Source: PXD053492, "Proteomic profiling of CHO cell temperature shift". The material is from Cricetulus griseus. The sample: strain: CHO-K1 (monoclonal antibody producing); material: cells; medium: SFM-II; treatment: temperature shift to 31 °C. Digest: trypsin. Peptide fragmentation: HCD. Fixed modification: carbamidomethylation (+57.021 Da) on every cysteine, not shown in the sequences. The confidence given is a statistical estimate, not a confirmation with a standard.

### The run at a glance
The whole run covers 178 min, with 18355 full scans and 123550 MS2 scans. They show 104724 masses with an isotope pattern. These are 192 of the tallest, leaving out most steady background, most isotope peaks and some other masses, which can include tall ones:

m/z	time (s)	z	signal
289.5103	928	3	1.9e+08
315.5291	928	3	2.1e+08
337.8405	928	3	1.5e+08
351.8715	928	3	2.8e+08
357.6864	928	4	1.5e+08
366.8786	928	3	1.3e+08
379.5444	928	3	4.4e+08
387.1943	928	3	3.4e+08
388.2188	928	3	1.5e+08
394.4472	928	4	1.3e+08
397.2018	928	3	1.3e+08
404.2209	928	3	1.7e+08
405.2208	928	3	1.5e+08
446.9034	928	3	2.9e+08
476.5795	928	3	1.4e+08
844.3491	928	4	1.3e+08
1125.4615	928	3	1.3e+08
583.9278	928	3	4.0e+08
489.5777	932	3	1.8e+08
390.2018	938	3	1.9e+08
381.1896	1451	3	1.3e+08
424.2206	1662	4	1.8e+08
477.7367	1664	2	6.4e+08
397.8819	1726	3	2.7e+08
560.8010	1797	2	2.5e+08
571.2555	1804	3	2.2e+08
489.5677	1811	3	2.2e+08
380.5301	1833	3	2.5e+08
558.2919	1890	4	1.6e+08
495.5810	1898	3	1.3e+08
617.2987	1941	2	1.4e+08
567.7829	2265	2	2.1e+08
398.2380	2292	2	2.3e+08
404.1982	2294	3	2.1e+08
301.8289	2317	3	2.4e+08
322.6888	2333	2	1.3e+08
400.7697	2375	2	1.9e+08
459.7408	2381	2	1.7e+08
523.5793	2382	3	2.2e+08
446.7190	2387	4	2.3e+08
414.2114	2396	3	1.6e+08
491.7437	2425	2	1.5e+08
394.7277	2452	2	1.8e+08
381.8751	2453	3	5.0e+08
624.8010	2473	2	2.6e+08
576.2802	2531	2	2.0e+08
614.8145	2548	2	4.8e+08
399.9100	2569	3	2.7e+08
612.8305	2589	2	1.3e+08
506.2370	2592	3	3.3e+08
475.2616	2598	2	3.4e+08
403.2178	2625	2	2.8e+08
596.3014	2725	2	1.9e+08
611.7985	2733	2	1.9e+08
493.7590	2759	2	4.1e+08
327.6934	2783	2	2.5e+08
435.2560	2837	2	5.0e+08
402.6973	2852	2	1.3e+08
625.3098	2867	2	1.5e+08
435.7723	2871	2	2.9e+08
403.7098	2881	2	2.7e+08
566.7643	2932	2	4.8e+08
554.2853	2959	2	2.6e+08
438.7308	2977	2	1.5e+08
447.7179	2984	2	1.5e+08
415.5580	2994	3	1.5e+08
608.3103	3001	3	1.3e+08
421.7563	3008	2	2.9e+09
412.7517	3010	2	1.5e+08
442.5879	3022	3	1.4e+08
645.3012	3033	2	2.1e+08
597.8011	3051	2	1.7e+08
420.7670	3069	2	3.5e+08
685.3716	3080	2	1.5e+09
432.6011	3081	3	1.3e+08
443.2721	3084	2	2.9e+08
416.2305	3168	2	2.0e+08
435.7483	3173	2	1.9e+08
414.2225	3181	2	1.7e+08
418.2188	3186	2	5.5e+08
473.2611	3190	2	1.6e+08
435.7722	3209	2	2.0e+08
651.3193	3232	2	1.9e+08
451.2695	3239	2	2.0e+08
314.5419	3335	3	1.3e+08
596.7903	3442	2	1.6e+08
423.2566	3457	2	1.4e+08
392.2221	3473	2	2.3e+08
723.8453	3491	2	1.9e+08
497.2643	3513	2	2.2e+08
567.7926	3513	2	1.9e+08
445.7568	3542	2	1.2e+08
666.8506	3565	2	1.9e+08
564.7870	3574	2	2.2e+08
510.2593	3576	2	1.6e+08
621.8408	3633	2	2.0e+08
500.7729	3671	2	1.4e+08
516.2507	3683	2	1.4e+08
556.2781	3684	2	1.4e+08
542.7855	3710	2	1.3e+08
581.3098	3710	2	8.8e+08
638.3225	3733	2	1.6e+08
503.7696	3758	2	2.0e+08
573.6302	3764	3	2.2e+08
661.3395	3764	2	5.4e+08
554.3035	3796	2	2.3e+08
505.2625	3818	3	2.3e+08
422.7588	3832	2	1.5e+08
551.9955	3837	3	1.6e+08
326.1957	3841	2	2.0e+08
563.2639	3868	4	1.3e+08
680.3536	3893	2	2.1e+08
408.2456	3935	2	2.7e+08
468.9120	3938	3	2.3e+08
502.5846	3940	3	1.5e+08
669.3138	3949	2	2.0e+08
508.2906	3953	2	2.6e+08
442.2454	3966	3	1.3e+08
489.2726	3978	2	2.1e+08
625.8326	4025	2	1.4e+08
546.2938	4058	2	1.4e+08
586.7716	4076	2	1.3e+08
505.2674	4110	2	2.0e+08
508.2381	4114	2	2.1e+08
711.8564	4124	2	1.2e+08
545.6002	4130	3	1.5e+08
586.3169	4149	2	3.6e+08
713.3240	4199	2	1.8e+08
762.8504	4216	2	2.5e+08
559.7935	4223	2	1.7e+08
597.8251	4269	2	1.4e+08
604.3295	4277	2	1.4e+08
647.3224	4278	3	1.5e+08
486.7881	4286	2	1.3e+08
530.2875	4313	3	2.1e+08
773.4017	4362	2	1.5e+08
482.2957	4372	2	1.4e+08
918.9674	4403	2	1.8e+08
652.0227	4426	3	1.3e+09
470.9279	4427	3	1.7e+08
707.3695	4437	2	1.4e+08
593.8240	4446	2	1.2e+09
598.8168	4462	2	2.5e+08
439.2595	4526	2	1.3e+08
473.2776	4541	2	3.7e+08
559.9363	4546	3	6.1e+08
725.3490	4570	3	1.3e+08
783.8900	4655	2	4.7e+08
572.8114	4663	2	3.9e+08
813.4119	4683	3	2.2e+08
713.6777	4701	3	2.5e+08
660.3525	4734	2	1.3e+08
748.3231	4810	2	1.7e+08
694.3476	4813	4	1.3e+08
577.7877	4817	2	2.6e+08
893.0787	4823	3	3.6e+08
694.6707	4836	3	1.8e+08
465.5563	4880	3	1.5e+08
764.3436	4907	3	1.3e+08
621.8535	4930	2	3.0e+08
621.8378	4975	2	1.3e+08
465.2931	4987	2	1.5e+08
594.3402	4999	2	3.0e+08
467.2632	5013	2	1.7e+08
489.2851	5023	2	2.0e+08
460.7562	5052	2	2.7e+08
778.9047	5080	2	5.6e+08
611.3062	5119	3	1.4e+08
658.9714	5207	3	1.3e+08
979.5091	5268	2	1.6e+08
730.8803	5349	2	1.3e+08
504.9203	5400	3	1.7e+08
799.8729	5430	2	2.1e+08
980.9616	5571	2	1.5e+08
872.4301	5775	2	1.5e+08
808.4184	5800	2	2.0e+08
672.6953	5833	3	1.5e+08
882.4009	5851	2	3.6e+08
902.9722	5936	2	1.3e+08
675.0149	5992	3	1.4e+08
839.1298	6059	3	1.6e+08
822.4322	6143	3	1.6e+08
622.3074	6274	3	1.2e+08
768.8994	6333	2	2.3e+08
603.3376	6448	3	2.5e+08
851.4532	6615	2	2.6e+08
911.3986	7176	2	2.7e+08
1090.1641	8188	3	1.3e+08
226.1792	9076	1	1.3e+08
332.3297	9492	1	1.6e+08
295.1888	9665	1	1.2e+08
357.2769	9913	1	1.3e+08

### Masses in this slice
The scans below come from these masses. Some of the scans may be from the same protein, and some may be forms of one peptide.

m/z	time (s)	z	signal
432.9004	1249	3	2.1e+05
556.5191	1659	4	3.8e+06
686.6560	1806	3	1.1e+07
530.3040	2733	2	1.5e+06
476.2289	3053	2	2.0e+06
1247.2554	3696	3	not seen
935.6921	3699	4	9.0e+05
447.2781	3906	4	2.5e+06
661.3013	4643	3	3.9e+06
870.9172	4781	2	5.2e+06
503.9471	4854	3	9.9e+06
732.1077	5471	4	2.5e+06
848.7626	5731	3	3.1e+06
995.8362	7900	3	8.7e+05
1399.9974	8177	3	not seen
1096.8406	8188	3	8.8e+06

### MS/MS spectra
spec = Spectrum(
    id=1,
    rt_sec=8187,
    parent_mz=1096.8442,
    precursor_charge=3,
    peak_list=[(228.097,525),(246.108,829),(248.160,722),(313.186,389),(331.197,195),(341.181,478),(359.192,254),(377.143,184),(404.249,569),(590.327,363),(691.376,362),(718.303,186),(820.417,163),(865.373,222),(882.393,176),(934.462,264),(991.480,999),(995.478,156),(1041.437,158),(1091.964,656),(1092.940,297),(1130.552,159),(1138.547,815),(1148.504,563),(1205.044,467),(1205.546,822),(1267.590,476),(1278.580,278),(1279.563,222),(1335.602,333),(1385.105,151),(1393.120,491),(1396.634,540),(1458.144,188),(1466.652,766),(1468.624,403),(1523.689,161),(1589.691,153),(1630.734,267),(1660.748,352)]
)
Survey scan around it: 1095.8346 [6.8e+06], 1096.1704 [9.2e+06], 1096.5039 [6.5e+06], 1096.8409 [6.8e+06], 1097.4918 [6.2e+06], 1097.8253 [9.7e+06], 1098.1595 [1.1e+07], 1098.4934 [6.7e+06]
Match: unassigned

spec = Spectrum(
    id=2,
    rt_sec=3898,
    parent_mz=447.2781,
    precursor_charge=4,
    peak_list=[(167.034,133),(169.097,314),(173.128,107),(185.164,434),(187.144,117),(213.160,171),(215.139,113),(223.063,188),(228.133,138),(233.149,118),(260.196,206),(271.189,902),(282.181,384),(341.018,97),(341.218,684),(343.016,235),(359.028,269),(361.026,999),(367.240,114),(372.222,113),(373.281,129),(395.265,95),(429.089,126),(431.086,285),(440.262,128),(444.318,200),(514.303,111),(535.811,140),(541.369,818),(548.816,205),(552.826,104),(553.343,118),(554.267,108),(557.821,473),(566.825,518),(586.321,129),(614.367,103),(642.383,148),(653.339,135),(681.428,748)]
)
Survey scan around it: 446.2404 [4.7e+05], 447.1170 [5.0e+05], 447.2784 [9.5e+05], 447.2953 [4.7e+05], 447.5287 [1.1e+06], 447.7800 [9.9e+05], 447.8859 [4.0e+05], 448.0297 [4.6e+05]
Match: PIRPKPPSATSIPAILK
Confidence in the match: 0.90
Source protein: Pre-mRNA-processing factor 19 (Prpf19, A0A8C2LD13)
Fragment matches: {"187.144": "y3²⁺", "260.196": "y2", "271.189": "y5²⁺", "282.181": "internal-IPA", "367.240": "b3", "373.281": "y3", "395.265": "internal-IPAI", "444.318": "y4", "514.303": "b10-H2O²⁺", "541.369": "y5", "557.821": "b11-H2O²⁺", "566.825": "b11²⁺", "614.367": "b12-H2O²⁺"}

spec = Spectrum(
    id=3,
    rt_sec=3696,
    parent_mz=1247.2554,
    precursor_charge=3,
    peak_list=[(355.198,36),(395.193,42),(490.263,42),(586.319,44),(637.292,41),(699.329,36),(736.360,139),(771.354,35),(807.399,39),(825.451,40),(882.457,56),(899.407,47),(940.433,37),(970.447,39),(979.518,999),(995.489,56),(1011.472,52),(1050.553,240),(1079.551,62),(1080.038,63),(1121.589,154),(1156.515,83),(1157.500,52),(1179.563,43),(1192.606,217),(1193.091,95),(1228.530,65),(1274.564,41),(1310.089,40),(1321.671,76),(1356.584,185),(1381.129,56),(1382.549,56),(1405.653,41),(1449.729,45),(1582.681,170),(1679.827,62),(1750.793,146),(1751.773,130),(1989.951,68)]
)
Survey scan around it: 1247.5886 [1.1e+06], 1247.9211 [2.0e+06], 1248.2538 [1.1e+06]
Match: AEPEKSEGAAEEQPEPAPAAATEQEAAAPGPAAGGEVPK
Confidence in the match: 0.90
Source protein: Brain abundant, membrane attached signal protein 1 (LOC113833947, A0A8C2LTY0)
Fragment matches: {"355.198": "internal-PEK", "395.193": "internal-PEPA", "490.263": "y11²⁺", "586.319": "y6", "771.354": "b7", "825.451": "y9", "882.457": "y10", "899.407": "b9", "970.447": "b10", "979.518": "y11", "995.489": "y22²⁺", "1050.553": "y12", "1079.551": "y24²⁺", "1121.589": "y13", "1192.606": "y26²⁺", "1228.530": "b12", "1274.564": "b25²⁺", "1310.089": "b26²⁺", "1321.671": "y15", "1356.584": "b13", "1381.129": "b28²⁺", "1449.729": "y16", "1582.681": "b15", "1679.827": "y18", "1750.793": "b17", "1989.951": "y22"}

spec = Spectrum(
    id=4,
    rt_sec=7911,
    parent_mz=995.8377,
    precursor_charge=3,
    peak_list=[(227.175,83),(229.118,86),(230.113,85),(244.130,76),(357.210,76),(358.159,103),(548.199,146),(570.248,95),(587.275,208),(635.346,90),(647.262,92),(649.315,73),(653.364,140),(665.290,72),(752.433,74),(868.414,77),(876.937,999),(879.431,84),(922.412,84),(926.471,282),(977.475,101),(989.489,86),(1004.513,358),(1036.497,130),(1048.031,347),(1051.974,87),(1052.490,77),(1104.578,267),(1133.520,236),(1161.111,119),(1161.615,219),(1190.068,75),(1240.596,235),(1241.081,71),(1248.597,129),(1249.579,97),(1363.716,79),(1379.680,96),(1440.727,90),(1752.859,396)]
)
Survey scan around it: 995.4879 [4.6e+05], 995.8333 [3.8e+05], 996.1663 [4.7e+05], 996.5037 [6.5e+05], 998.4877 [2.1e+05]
Match: ESSFDVILSGVVPGSASLHNAEVLAEMAR
Confidence in the match: 0.90
Source protein: Anamorsin (Ciapin1, G3HIL4)
Fragment matches: {"227.175": "internal-IL", "229.118": "internal-EV", "244.130": "internal-SGV", "357.210": "internal-LSGV", "548.199": "b5-H2O", "647.262": "b6-H2O", "665.290": "b6", "868.414": "y17-NH3²⁺", "876.937": "y17²⁺", "926.471": "y18²⁺", "1004.513": "y20²⁺", "1048.031": "y21²⁺", "1104.578": "y22²⁺", "1161.111": "y23²⁺", "1161.615": "y23²⁺ 13C", "1240.596": "y11", "1440.727": "y13", "1752.859": "y17"}

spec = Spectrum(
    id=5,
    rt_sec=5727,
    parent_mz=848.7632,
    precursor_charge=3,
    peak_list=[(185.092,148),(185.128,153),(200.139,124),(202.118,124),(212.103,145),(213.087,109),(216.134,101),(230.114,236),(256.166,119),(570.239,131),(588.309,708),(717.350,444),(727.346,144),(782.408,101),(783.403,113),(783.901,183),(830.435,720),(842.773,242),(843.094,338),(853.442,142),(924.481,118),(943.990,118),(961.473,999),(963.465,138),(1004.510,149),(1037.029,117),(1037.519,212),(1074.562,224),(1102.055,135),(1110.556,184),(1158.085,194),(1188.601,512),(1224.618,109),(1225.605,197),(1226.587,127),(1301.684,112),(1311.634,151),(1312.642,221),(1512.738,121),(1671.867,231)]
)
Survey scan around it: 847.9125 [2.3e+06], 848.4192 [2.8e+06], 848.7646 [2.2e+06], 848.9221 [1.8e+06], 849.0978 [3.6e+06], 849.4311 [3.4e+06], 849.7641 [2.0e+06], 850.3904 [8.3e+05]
Match: QTLEDASKPCLINIMIEPQSTR
Confidence in the match: 0.99
Source protein: 2-hydroxyacyl-CoA lyase (Hacl1, A0A8C2N1A3)
Fragment matches: {"202.118": "a2", "212.103": "b2-H2O", "213.087": "b2-NH3", "216.134": "internal-SK", "230.114": "b2", "570.239": "b5-NH3", "588.309": "y5", "717.350": "y6", "727.346": "b13-NH3²⁺", "783.403": "b14-H2O²⁺", "783.901": "b14-NH3²⁺", "830.435": "y7", "843.094": "precursor-NH3³⁺", "943.990": "y16²⁺", "961.473": "y8", "1037.029": "y18²⁺", "1074.562": "y9", "1158.085": "y20²⁺", "1188.601": "y10", "1301.684": "y11", "1671.867": "y14"}

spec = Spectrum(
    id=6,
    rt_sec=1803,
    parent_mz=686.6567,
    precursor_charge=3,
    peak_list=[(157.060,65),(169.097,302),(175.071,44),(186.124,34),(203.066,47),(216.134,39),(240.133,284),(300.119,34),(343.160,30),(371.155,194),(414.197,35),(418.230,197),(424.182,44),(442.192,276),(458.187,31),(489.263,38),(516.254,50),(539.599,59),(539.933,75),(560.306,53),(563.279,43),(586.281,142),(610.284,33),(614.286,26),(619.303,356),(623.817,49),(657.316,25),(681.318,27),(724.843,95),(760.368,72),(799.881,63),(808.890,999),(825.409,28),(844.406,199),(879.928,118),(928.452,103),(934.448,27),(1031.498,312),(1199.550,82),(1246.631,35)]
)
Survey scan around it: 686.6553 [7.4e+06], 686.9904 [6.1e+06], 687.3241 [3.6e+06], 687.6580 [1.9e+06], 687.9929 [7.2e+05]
Match: SDPAAPASDSKPSSAEAAPSSK
Confidence in the match: 0.99
Source protein: Brain abundant, membrane attached signal protein 1 (LOC113833947, A0A8C2LTY0)
Fragment matches: {"169.097": "internal-PA", "175.071": "a2", "203.066": "b2", "216.134": "y2-H2O", "240.133": "internal-PAA", "300.119": "b3", "343.160": "a4", "371.155": "b4", "414.197": "a5", "418.230": "y4", "424.182": "b5-H2O", "442.192": "b5", "458.187": "internal-PASDS", "489.263": "y5", "516.254": "y11²⁺", "560.306": "y6", "586.281": "internal-PASDSK", "610.284": "b7", "619.303": "y20³⁺", "623.817": "y13²⁺", "724.843": "y15²⁺", "760.368": "y16²⁺", "799.881": "y17-H2O²⁺", "808.890": "y17²⁺", "844.406": "y18²⁺", "879.928": "y19²⁺", "928.452": "y20²⁺", "934.448": "y10", "1031.498": "y11", "1246.631": "y13"}

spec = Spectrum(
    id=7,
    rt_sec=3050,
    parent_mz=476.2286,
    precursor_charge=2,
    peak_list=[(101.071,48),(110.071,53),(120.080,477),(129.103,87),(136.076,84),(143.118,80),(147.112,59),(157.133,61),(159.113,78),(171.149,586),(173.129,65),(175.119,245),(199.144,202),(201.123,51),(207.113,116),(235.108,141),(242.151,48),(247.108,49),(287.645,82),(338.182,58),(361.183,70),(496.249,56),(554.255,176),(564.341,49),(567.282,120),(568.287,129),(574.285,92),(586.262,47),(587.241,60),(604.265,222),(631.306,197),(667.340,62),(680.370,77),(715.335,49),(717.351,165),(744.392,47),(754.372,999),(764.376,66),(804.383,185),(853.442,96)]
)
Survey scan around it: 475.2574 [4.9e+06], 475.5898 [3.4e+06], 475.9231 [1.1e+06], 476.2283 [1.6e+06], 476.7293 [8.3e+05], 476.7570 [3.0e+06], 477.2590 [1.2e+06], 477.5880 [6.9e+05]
Match: FSIQDADR
Confidence in the match: 0.99
Source protein: Phospholipid scramblase (Plscr3, G3GY88)
Fragment matches: {"101.071": "imm. Q", "120.080": "imm. F", "175.119": "y1", "207.113": "a2", "235.108": "b2", "361.183": "y3", "586.262": "y5-H2O", "587.241": "y5-NH3", "604.265": "y5", "717.351": "y6", "804.383": "y7"}
Probably co-isolated: VVSLSEYR/2 at m/z 476.76, with b2 199.144, y2 338.182, y4 554.255, y5 667.340, y6 754.372, y7 853.442

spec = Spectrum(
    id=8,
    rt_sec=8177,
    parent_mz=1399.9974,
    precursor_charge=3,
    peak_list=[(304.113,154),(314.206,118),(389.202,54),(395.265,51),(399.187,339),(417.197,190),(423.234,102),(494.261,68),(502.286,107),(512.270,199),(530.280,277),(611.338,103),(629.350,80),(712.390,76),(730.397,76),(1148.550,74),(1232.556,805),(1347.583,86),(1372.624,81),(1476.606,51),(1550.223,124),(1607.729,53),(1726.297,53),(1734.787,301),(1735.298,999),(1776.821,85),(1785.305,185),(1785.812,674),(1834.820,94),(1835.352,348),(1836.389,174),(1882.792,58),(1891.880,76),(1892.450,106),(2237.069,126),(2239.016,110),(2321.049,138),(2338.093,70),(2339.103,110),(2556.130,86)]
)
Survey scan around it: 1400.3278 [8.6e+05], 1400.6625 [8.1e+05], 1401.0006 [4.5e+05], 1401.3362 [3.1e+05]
Match: SESLLVTPSADILETSPHPDILCFVEDPTFGYEDFTR
Confidence in the match: 0.90
Source protein: Sestrin-2 isoform X1 (Sesn2, A0A9J7FAJ4)
Fragment matches: {"304.113": "b3", "314.206": "internal-SLL", "389.202": "a4", "399.187": "b4-H2O", "417.197": "b4", "423.234": "y3", "502.286": "a5", "512.270": "b5-H2O", "530.280": "b5", "611.338": "b6-H2O", "629.350": "b6", "712.390": "b7-H2O", "730.397": "b7", "1232.556": "y10", "1347.583": "y11", "1726.297": "y30-NH3²⁺", "1734.787": "y30²⁺", "1735.298": "y30²⁺ 13C", "1776.821": "y31-NH3²⁺", "1882.792": "y15", "2321.049": "y19"}

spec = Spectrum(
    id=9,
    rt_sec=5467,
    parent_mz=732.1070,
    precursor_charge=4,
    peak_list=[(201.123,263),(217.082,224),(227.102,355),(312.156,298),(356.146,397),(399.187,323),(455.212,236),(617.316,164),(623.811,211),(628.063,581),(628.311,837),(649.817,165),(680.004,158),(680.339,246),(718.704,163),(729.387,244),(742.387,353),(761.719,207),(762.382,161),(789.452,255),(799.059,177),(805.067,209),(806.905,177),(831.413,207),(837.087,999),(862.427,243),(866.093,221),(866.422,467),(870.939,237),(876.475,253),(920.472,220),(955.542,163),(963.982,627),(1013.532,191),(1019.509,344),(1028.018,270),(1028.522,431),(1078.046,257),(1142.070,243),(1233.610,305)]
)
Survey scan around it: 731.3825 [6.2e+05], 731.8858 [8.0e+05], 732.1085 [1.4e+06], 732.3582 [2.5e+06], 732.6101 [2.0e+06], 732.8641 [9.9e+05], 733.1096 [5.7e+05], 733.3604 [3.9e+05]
Match: ESLSPEEVQSVQEHLGYHSDSLLSVR
Confidence in the match: 0.99
Source protein: Anamorsin (Ciapin1, G3HIL4)
Fragment matches: {"201.123": "internal-SL", "217.082": "b2", "227.102": "internal-PE", "312.156": "b3-H2O", "356.146": "internal-PEE", "399.187": "b4-H2O", "455.212": "internal-PEEV", "617.316": "y11²⁺", "649.817": "y23⁴⁺", "718.704": "y19³⁺", "742.387": "y13²⁺", "761.719": "y20³⁺", "789.452": "y7", "806.905": "y14²⁺", "837.087": "y22³⁺", "862.427": "y15-NH3²⁺", "866.093": "y23³⁺", "866.422": "b16-H2O²⁺", "870.939": "y15²⁺", "876.475": "y8", "920.472": "y16²⁺", "963.982": "y17²⁺", "1013.532": "y9", "1019.509": "y18-NH3²⁺", "1028.018": "y18²⁺", "1028.522": "y18²⁺ 13C", "1142.070": "y20²⁺", "1233.610": "y11"}

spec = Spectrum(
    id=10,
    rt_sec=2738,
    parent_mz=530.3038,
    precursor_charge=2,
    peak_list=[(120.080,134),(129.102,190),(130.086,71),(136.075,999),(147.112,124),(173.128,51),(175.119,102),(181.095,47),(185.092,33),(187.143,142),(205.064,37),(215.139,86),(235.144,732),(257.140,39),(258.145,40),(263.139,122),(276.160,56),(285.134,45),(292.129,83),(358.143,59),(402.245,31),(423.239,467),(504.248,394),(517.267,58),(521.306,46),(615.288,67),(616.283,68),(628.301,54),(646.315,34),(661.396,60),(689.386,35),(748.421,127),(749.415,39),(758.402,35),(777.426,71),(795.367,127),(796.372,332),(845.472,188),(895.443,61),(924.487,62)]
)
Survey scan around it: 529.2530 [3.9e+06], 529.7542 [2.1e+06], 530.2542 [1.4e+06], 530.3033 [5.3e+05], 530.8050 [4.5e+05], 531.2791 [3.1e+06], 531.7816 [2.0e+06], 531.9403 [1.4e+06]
Match: LTPSGSISVAK
Confidence in the match: 0.90
Source protein: Inositol hexakisphosphate and diphosphoinositol-pentakisphosphate kinase (Ppip5k2, A0A8C2LI77)
Fragment matches: {"129.102": "y1-H2O", "130.086": "y1-NH3", "147.112": "y1", "187.143": "a2", "215.139": "b2", "258.145": "internal-GSI", "423.239": "y9²⁺", "521.306": "precursor-H2O²⁺", "661.396": "y7", "748.421": "y8", "845.472": "y9"}

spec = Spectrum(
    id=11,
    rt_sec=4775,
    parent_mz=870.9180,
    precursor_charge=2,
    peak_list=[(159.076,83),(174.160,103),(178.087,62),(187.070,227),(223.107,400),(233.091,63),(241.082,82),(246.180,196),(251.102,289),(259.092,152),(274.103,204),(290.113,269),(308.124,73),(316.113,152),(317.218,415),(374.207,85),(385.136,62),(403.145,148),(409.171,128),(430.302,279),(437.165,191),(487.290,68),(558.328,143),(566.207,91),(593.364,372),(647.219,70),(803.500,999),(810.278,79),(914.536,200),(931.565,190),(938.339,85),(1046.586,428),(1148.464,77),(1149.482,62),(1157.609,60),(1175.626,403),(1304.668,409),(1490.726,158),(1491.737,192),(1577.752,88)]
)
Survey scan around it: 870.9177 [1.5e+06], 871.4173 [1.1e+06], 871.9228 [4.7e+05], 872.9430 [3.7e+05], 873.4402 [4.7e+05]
Match: YSGEEEDQPIYLAVK
Confidence in the match: 0.99
Source protein: Neudesin (Nenf, A0A8C2QGA4)
Fragment matches: {"159.076": "internal-GE-CO", "187.070": "internal-GE", "223.107": "a2", "233.091": "b2-H2O", "241.082": "internal-EE-H2O", "246.180": "y2", "251.102": "b2", "259.092": "internal-EE", "274.103": "internal-SGE", "290.113": "b3-H2O", "308.124": "b3", "316.113": "internal-GEE", "317.218": "y3", "374.207": "internal-PIY", "403.145": "internal-SGEE", "409.171": "a4", "430.302": "y4", "437.165": "b4", "487.290": "internal-PIYL", "558.328": "internal-PIYLA", "566.207": "b5", "593.364": "y5", "803.500": "y7", "810.278": "b7", "914.536": "y8-NH3", "931.565": "y8", "938.339": "b8", "1046.586": "y9", "1148.464": "b10", "1157.609": "y10-H2O", "1175.626": "y10", "1304.668": "y11", "1490.726": "y13", "1491.737": "y13 13C", "1577.752": "y14"}

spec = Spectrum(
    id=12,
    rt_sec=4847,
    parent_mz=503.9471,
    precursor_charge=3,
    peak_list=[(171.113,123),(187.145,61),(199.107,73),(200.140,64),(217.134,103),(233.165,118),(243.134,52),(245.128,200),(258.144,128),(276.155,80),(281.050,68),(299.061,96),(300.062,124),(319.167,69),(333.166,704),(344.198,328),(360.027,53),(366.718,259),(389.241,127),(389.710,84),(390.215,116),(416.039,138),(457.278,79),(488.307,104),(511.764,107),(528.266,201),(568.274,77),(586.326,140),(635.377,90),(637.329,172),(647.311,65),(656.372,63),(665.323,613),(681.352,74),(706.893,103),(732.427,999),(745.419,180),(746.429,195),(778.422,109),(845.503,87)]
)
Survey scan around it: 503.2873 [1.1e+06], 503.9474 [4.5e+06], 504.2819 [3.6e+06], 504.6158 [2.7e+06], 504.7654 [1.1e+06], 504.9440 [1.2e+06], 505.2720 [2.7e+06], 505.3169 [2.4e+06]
Match: PTSLEHIPFVIEK
Confidence in the match: 0.99
Source protein: 2-hydroxyacyl-CoA lyase (Hacl1, A0A8C2N1A3)
Fragment matches: {"171.113": "a2", "199.107": "b2", "217.134": "internal-PF-CO", "243.134": "internal-LE", "245.128": "internal-PF", "258.144": "a3", "276.155": "y2", "333.166": "b6²⁺", "344.198": "internal-PFV", "366.718": "y6²⁺", "389.241": "y3", "389.710": "b7²⁺", "457.278": "internal-IPFV", "488.307": "y4", "511.764": "b9²⁺", "528.266": "b5", "586.326": "internal-PFVIE", "635.377": "y5", "637.329": "a6", "647.311": "b6-H2O", "656.372": "y11²⁺", "665.323": "b6", "706.893": "y12²⁺", "732.427": "y6", "845.503": "y7"}

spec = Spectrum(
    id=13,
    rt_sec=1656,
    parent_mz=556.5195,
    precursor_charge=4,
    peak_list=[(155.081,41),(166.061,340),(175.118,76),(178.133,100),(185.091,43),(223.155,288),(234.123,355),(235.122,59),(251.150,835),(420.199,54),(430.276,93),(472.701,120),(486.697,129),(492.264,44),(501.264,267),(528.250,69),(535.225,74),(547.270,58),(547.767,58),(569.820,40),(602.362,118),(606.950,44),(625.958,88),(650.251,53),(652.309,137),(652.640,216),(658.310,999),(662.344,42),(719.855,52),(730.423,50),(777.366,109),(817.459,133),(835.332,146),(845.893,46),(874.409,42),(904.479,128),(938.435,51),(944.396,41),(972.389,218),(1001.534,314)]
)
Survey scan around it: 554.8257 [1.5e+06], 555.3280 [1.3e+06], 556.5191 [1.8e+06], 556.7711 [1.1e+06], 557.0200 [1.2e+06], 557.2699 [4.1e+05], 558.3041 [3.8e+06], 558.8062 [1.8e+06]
Match: LHPGAGHDDGQHPSSQTAAALR
Confidence in the match: 0.99
Source protein: Tumor suppressor ARF isoform X2 (LOC100764983, A0A9J7FCD2)
Fragment matches: {"155.081": "internal-PG", "175.118": "y1", "185.091": "internal-PS", "223.155": "a2", "251.150": "b2", "420.199": "internal-GQHP", "430.276": "y4", "492.264": "y10-H2O²⁺", "501.264": "y10²⁺", "528.250": "y21⁴⁺", "535.225": "internal-PGAGHD", "602.362": "y6", "606.950": "y18³⁺", "625.958": "y19³⁺", "658.310": "y20³⁺", "662.344": "y13²⁺", "719.855": "y14²⁺", "730.423": "y7", "777.366": "y15²⁺", "817.459": "y8", "845.893": "y16²⁺", "874.409": "y17²⁺", "904.479": "y9", "938.435": "y19²⁺", "1001.534": "y10"}

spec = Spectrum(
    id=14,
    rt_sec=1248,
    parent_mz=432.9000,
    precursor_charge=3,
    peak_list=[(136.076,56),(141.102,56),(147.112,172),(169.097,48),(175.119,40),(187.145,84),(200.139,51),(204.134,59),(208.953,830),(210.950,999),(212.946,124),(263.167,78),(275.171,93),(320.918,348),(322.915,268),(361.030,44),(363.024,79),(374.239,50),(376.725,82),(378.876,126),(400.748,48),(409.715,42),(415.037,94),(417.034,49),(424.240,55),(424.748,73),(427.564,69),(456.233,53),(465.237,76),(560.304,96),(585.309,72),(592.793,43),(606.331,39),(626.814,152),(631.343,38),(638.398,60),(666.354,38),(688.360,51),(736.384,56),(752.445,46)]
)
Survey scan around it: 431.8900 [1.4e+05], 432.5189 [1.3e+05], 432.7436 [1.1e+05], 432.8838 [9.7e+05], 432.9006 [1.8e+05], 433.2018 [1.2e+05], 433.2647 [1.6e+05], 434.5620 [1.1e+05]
Match: AKPAPGSGADAVAGK
Confidence in the match: 0.99
Source protein: U3 small nucleolar RNA-interacting protein 2 (Rrp9, G3H897)
Fragment matches: {"147.112": "y1", "200.139": "b2", "204.134": "y2", "275.171": "y3", "374.239": "y4", "456.233": "y11-H2O²⁺", "465.237": "y11²⁺", "560.304": "y6", "631.343": "y7", "666.354": "b8", "688.360": "y8"}

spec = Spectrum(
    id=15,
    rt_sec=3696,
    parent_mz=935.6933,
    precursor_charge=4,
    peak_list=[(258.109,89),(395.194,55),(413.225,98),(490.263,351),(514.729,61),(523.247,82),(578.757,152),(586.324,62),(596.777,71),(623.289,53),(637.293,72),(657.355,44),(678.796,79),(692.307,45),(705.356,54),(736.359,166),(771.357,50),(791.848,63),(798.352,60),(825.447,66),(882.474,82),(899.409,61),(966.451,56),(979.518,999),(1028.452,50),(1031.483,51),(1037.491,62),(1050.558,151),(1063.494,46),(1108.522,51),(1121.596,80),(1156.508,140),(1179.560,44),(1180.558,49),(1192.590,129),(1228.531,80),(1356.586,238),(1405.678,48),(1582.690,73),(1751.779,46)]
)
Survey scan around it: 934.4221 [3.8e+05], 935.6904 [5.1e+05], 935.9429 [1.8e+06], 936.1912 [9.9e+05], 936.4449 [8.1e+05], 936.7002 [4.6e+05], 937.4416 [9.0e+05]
The same neutral mass as scan 3, at another charge and at about the same time. Recurring here: that scan's y6, y9, y10, y11, y11²⁺, y12, y13 and y26²⁺.
Match: AEPEKSEGAAEEQPEPAPAAATEQEAAAPGPAAGGEVPK
Confidence in the match: 0.90
Source protein: Brain abundant, membrane attached signal protein 1 (LOC113833947, A0A8C2LTY0)
Fragment matches: {"258.109": "internal-EQ", "395.194": "internal-PEPA", "413.225": "y9²⁺", "490.263": "y11²⁺", "586.324": "y6", "657.355": "y7", "678.796": "b13²⁺", "771.357": "b7", "791.848": "b15²⁺", "825.447": "y9", "882.474": "y10", "899.409": "b9", "979.518": "y11", "1050.558": "y12", "1121.596": "y13", "1180.558": "y37³⁺", "1192.590": "y26²⁺", "1228.531": "b12", "1356.586": "b13", "1582.690": "b15"}

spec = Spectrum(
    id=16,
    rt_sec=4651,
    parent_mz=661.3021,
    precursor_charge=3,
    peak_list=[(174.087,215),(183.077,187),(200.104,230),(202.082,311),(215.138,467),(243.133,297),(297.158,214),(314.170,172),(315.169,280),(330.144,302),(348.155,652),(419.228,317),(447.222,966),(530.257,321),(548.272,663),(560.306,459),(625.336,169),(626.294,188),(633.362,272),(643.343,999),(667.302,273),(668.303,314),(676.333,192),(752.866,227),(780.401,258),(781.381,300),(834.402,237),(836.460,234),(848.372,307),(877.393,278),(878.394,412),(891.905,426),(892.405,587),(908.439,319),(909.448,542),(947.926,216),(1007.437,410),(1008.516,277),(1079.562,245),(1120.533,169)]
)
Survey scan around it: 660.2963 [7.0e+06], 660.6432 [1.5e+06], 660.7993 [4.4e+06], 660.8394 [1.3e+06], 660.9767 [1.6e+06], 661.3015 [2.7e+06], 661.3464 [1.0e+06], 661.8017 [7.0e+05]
Match: AQDYTWEDHGYSLIQR
Confidence in the match: 0.90
Source protein: Sestrin-2 isoform X1 (Sesn2, A0A9J7FAJ4)
Fragment matches: {"183.077": "b2-NH3", "200.104": "b2", "752.866": "y12²⁺", "834.402": "y13²⁺", "836.460": "y7", "891.905": "y14²⁺", "892.405": "y14²⁺ 13C"}

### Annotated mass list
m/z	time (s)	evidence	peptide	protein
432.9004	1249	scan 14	AKPAPGSGADAVAGK	Rrp9
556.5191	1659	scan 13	LHPGAGHDDGQHPSSQTAAALR	Tumor suppressor ARF isoform X2 (A0A9J7FCD2)
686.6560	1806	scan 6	SDPAAPASDSKPSSAEAAPSSK	Brain abundant, membrane attached signal protein 1 (A0A8C2LTY0)
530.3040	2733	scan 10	LTPSGSISVAK	Ppip5k2
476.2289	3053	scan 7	FSIQDADR	Plscr3
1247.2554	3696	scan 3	AEPEKSEGAAEEQPEPAPAAATEQEAAAPGPAAGGEVPK	Brain abundant, membrane attached signal protein 1 (A0A8C2LTY0)
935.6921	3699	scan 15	AEPEKSEGAAEEQPEPAPAAATEQEAAAPGPAAGGEVPK	Brain abundant, membrane attached signal protein 1 (A0A8C2LTY0)
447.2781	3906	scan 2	PIRPKPPSATSIPAILK	Prpf19
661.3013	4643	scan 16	AQDYTWEDHGYSLIQR	Sesn2
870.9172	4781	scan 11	YSGEEEDQPIYLAVK	Nenf
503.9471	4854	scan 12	PTSLEHIPFVIEK	Hacl1
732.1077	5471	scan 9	ESLSPEEVQSVQEHLGYHSDSLLSVR	Ciapin1
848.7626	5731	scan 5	QTLEDASKPCLINIMIEPQSTR	Hacl1
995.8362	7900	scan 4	ESSFDVILSGVVPGSASLHNAEVLAEMAR	Ciapin1
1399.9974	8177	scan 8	SESLLVTPSADILETSPHPDILCFVEDPTFGYEDFTR	Sesn2
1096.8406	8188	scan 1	unknown	-

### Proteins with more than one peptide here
- Scans 3, 6 and 15: 2 peptides of Brain abundant, membrane attached signal protein 1 (LOC113833947, A0A8C2LTY0). These scans cover residues 88-126 and 161-182 of its 232 residues.
- Scans 4 and 9: 2 peptides of Anamorsin (Ciapin1, G3HIL4). These scans cover residues 57-85 and 133-158 of its 309 residues.
- Scans 5 and 12: 2 peptides of 2-hydroxyacyl-CoA lyase (Hacl1, A0A8C2N1A3). These scans cover residues 111-123 and 514-535 of its 548 residues.
- Scans 8 and 16: 2 peptides of Sestrin-2 isoform X1 (Sesn2, A0A9J7FAJ4). These scans cover residues 293-329 and 340-355 of its 481 residues.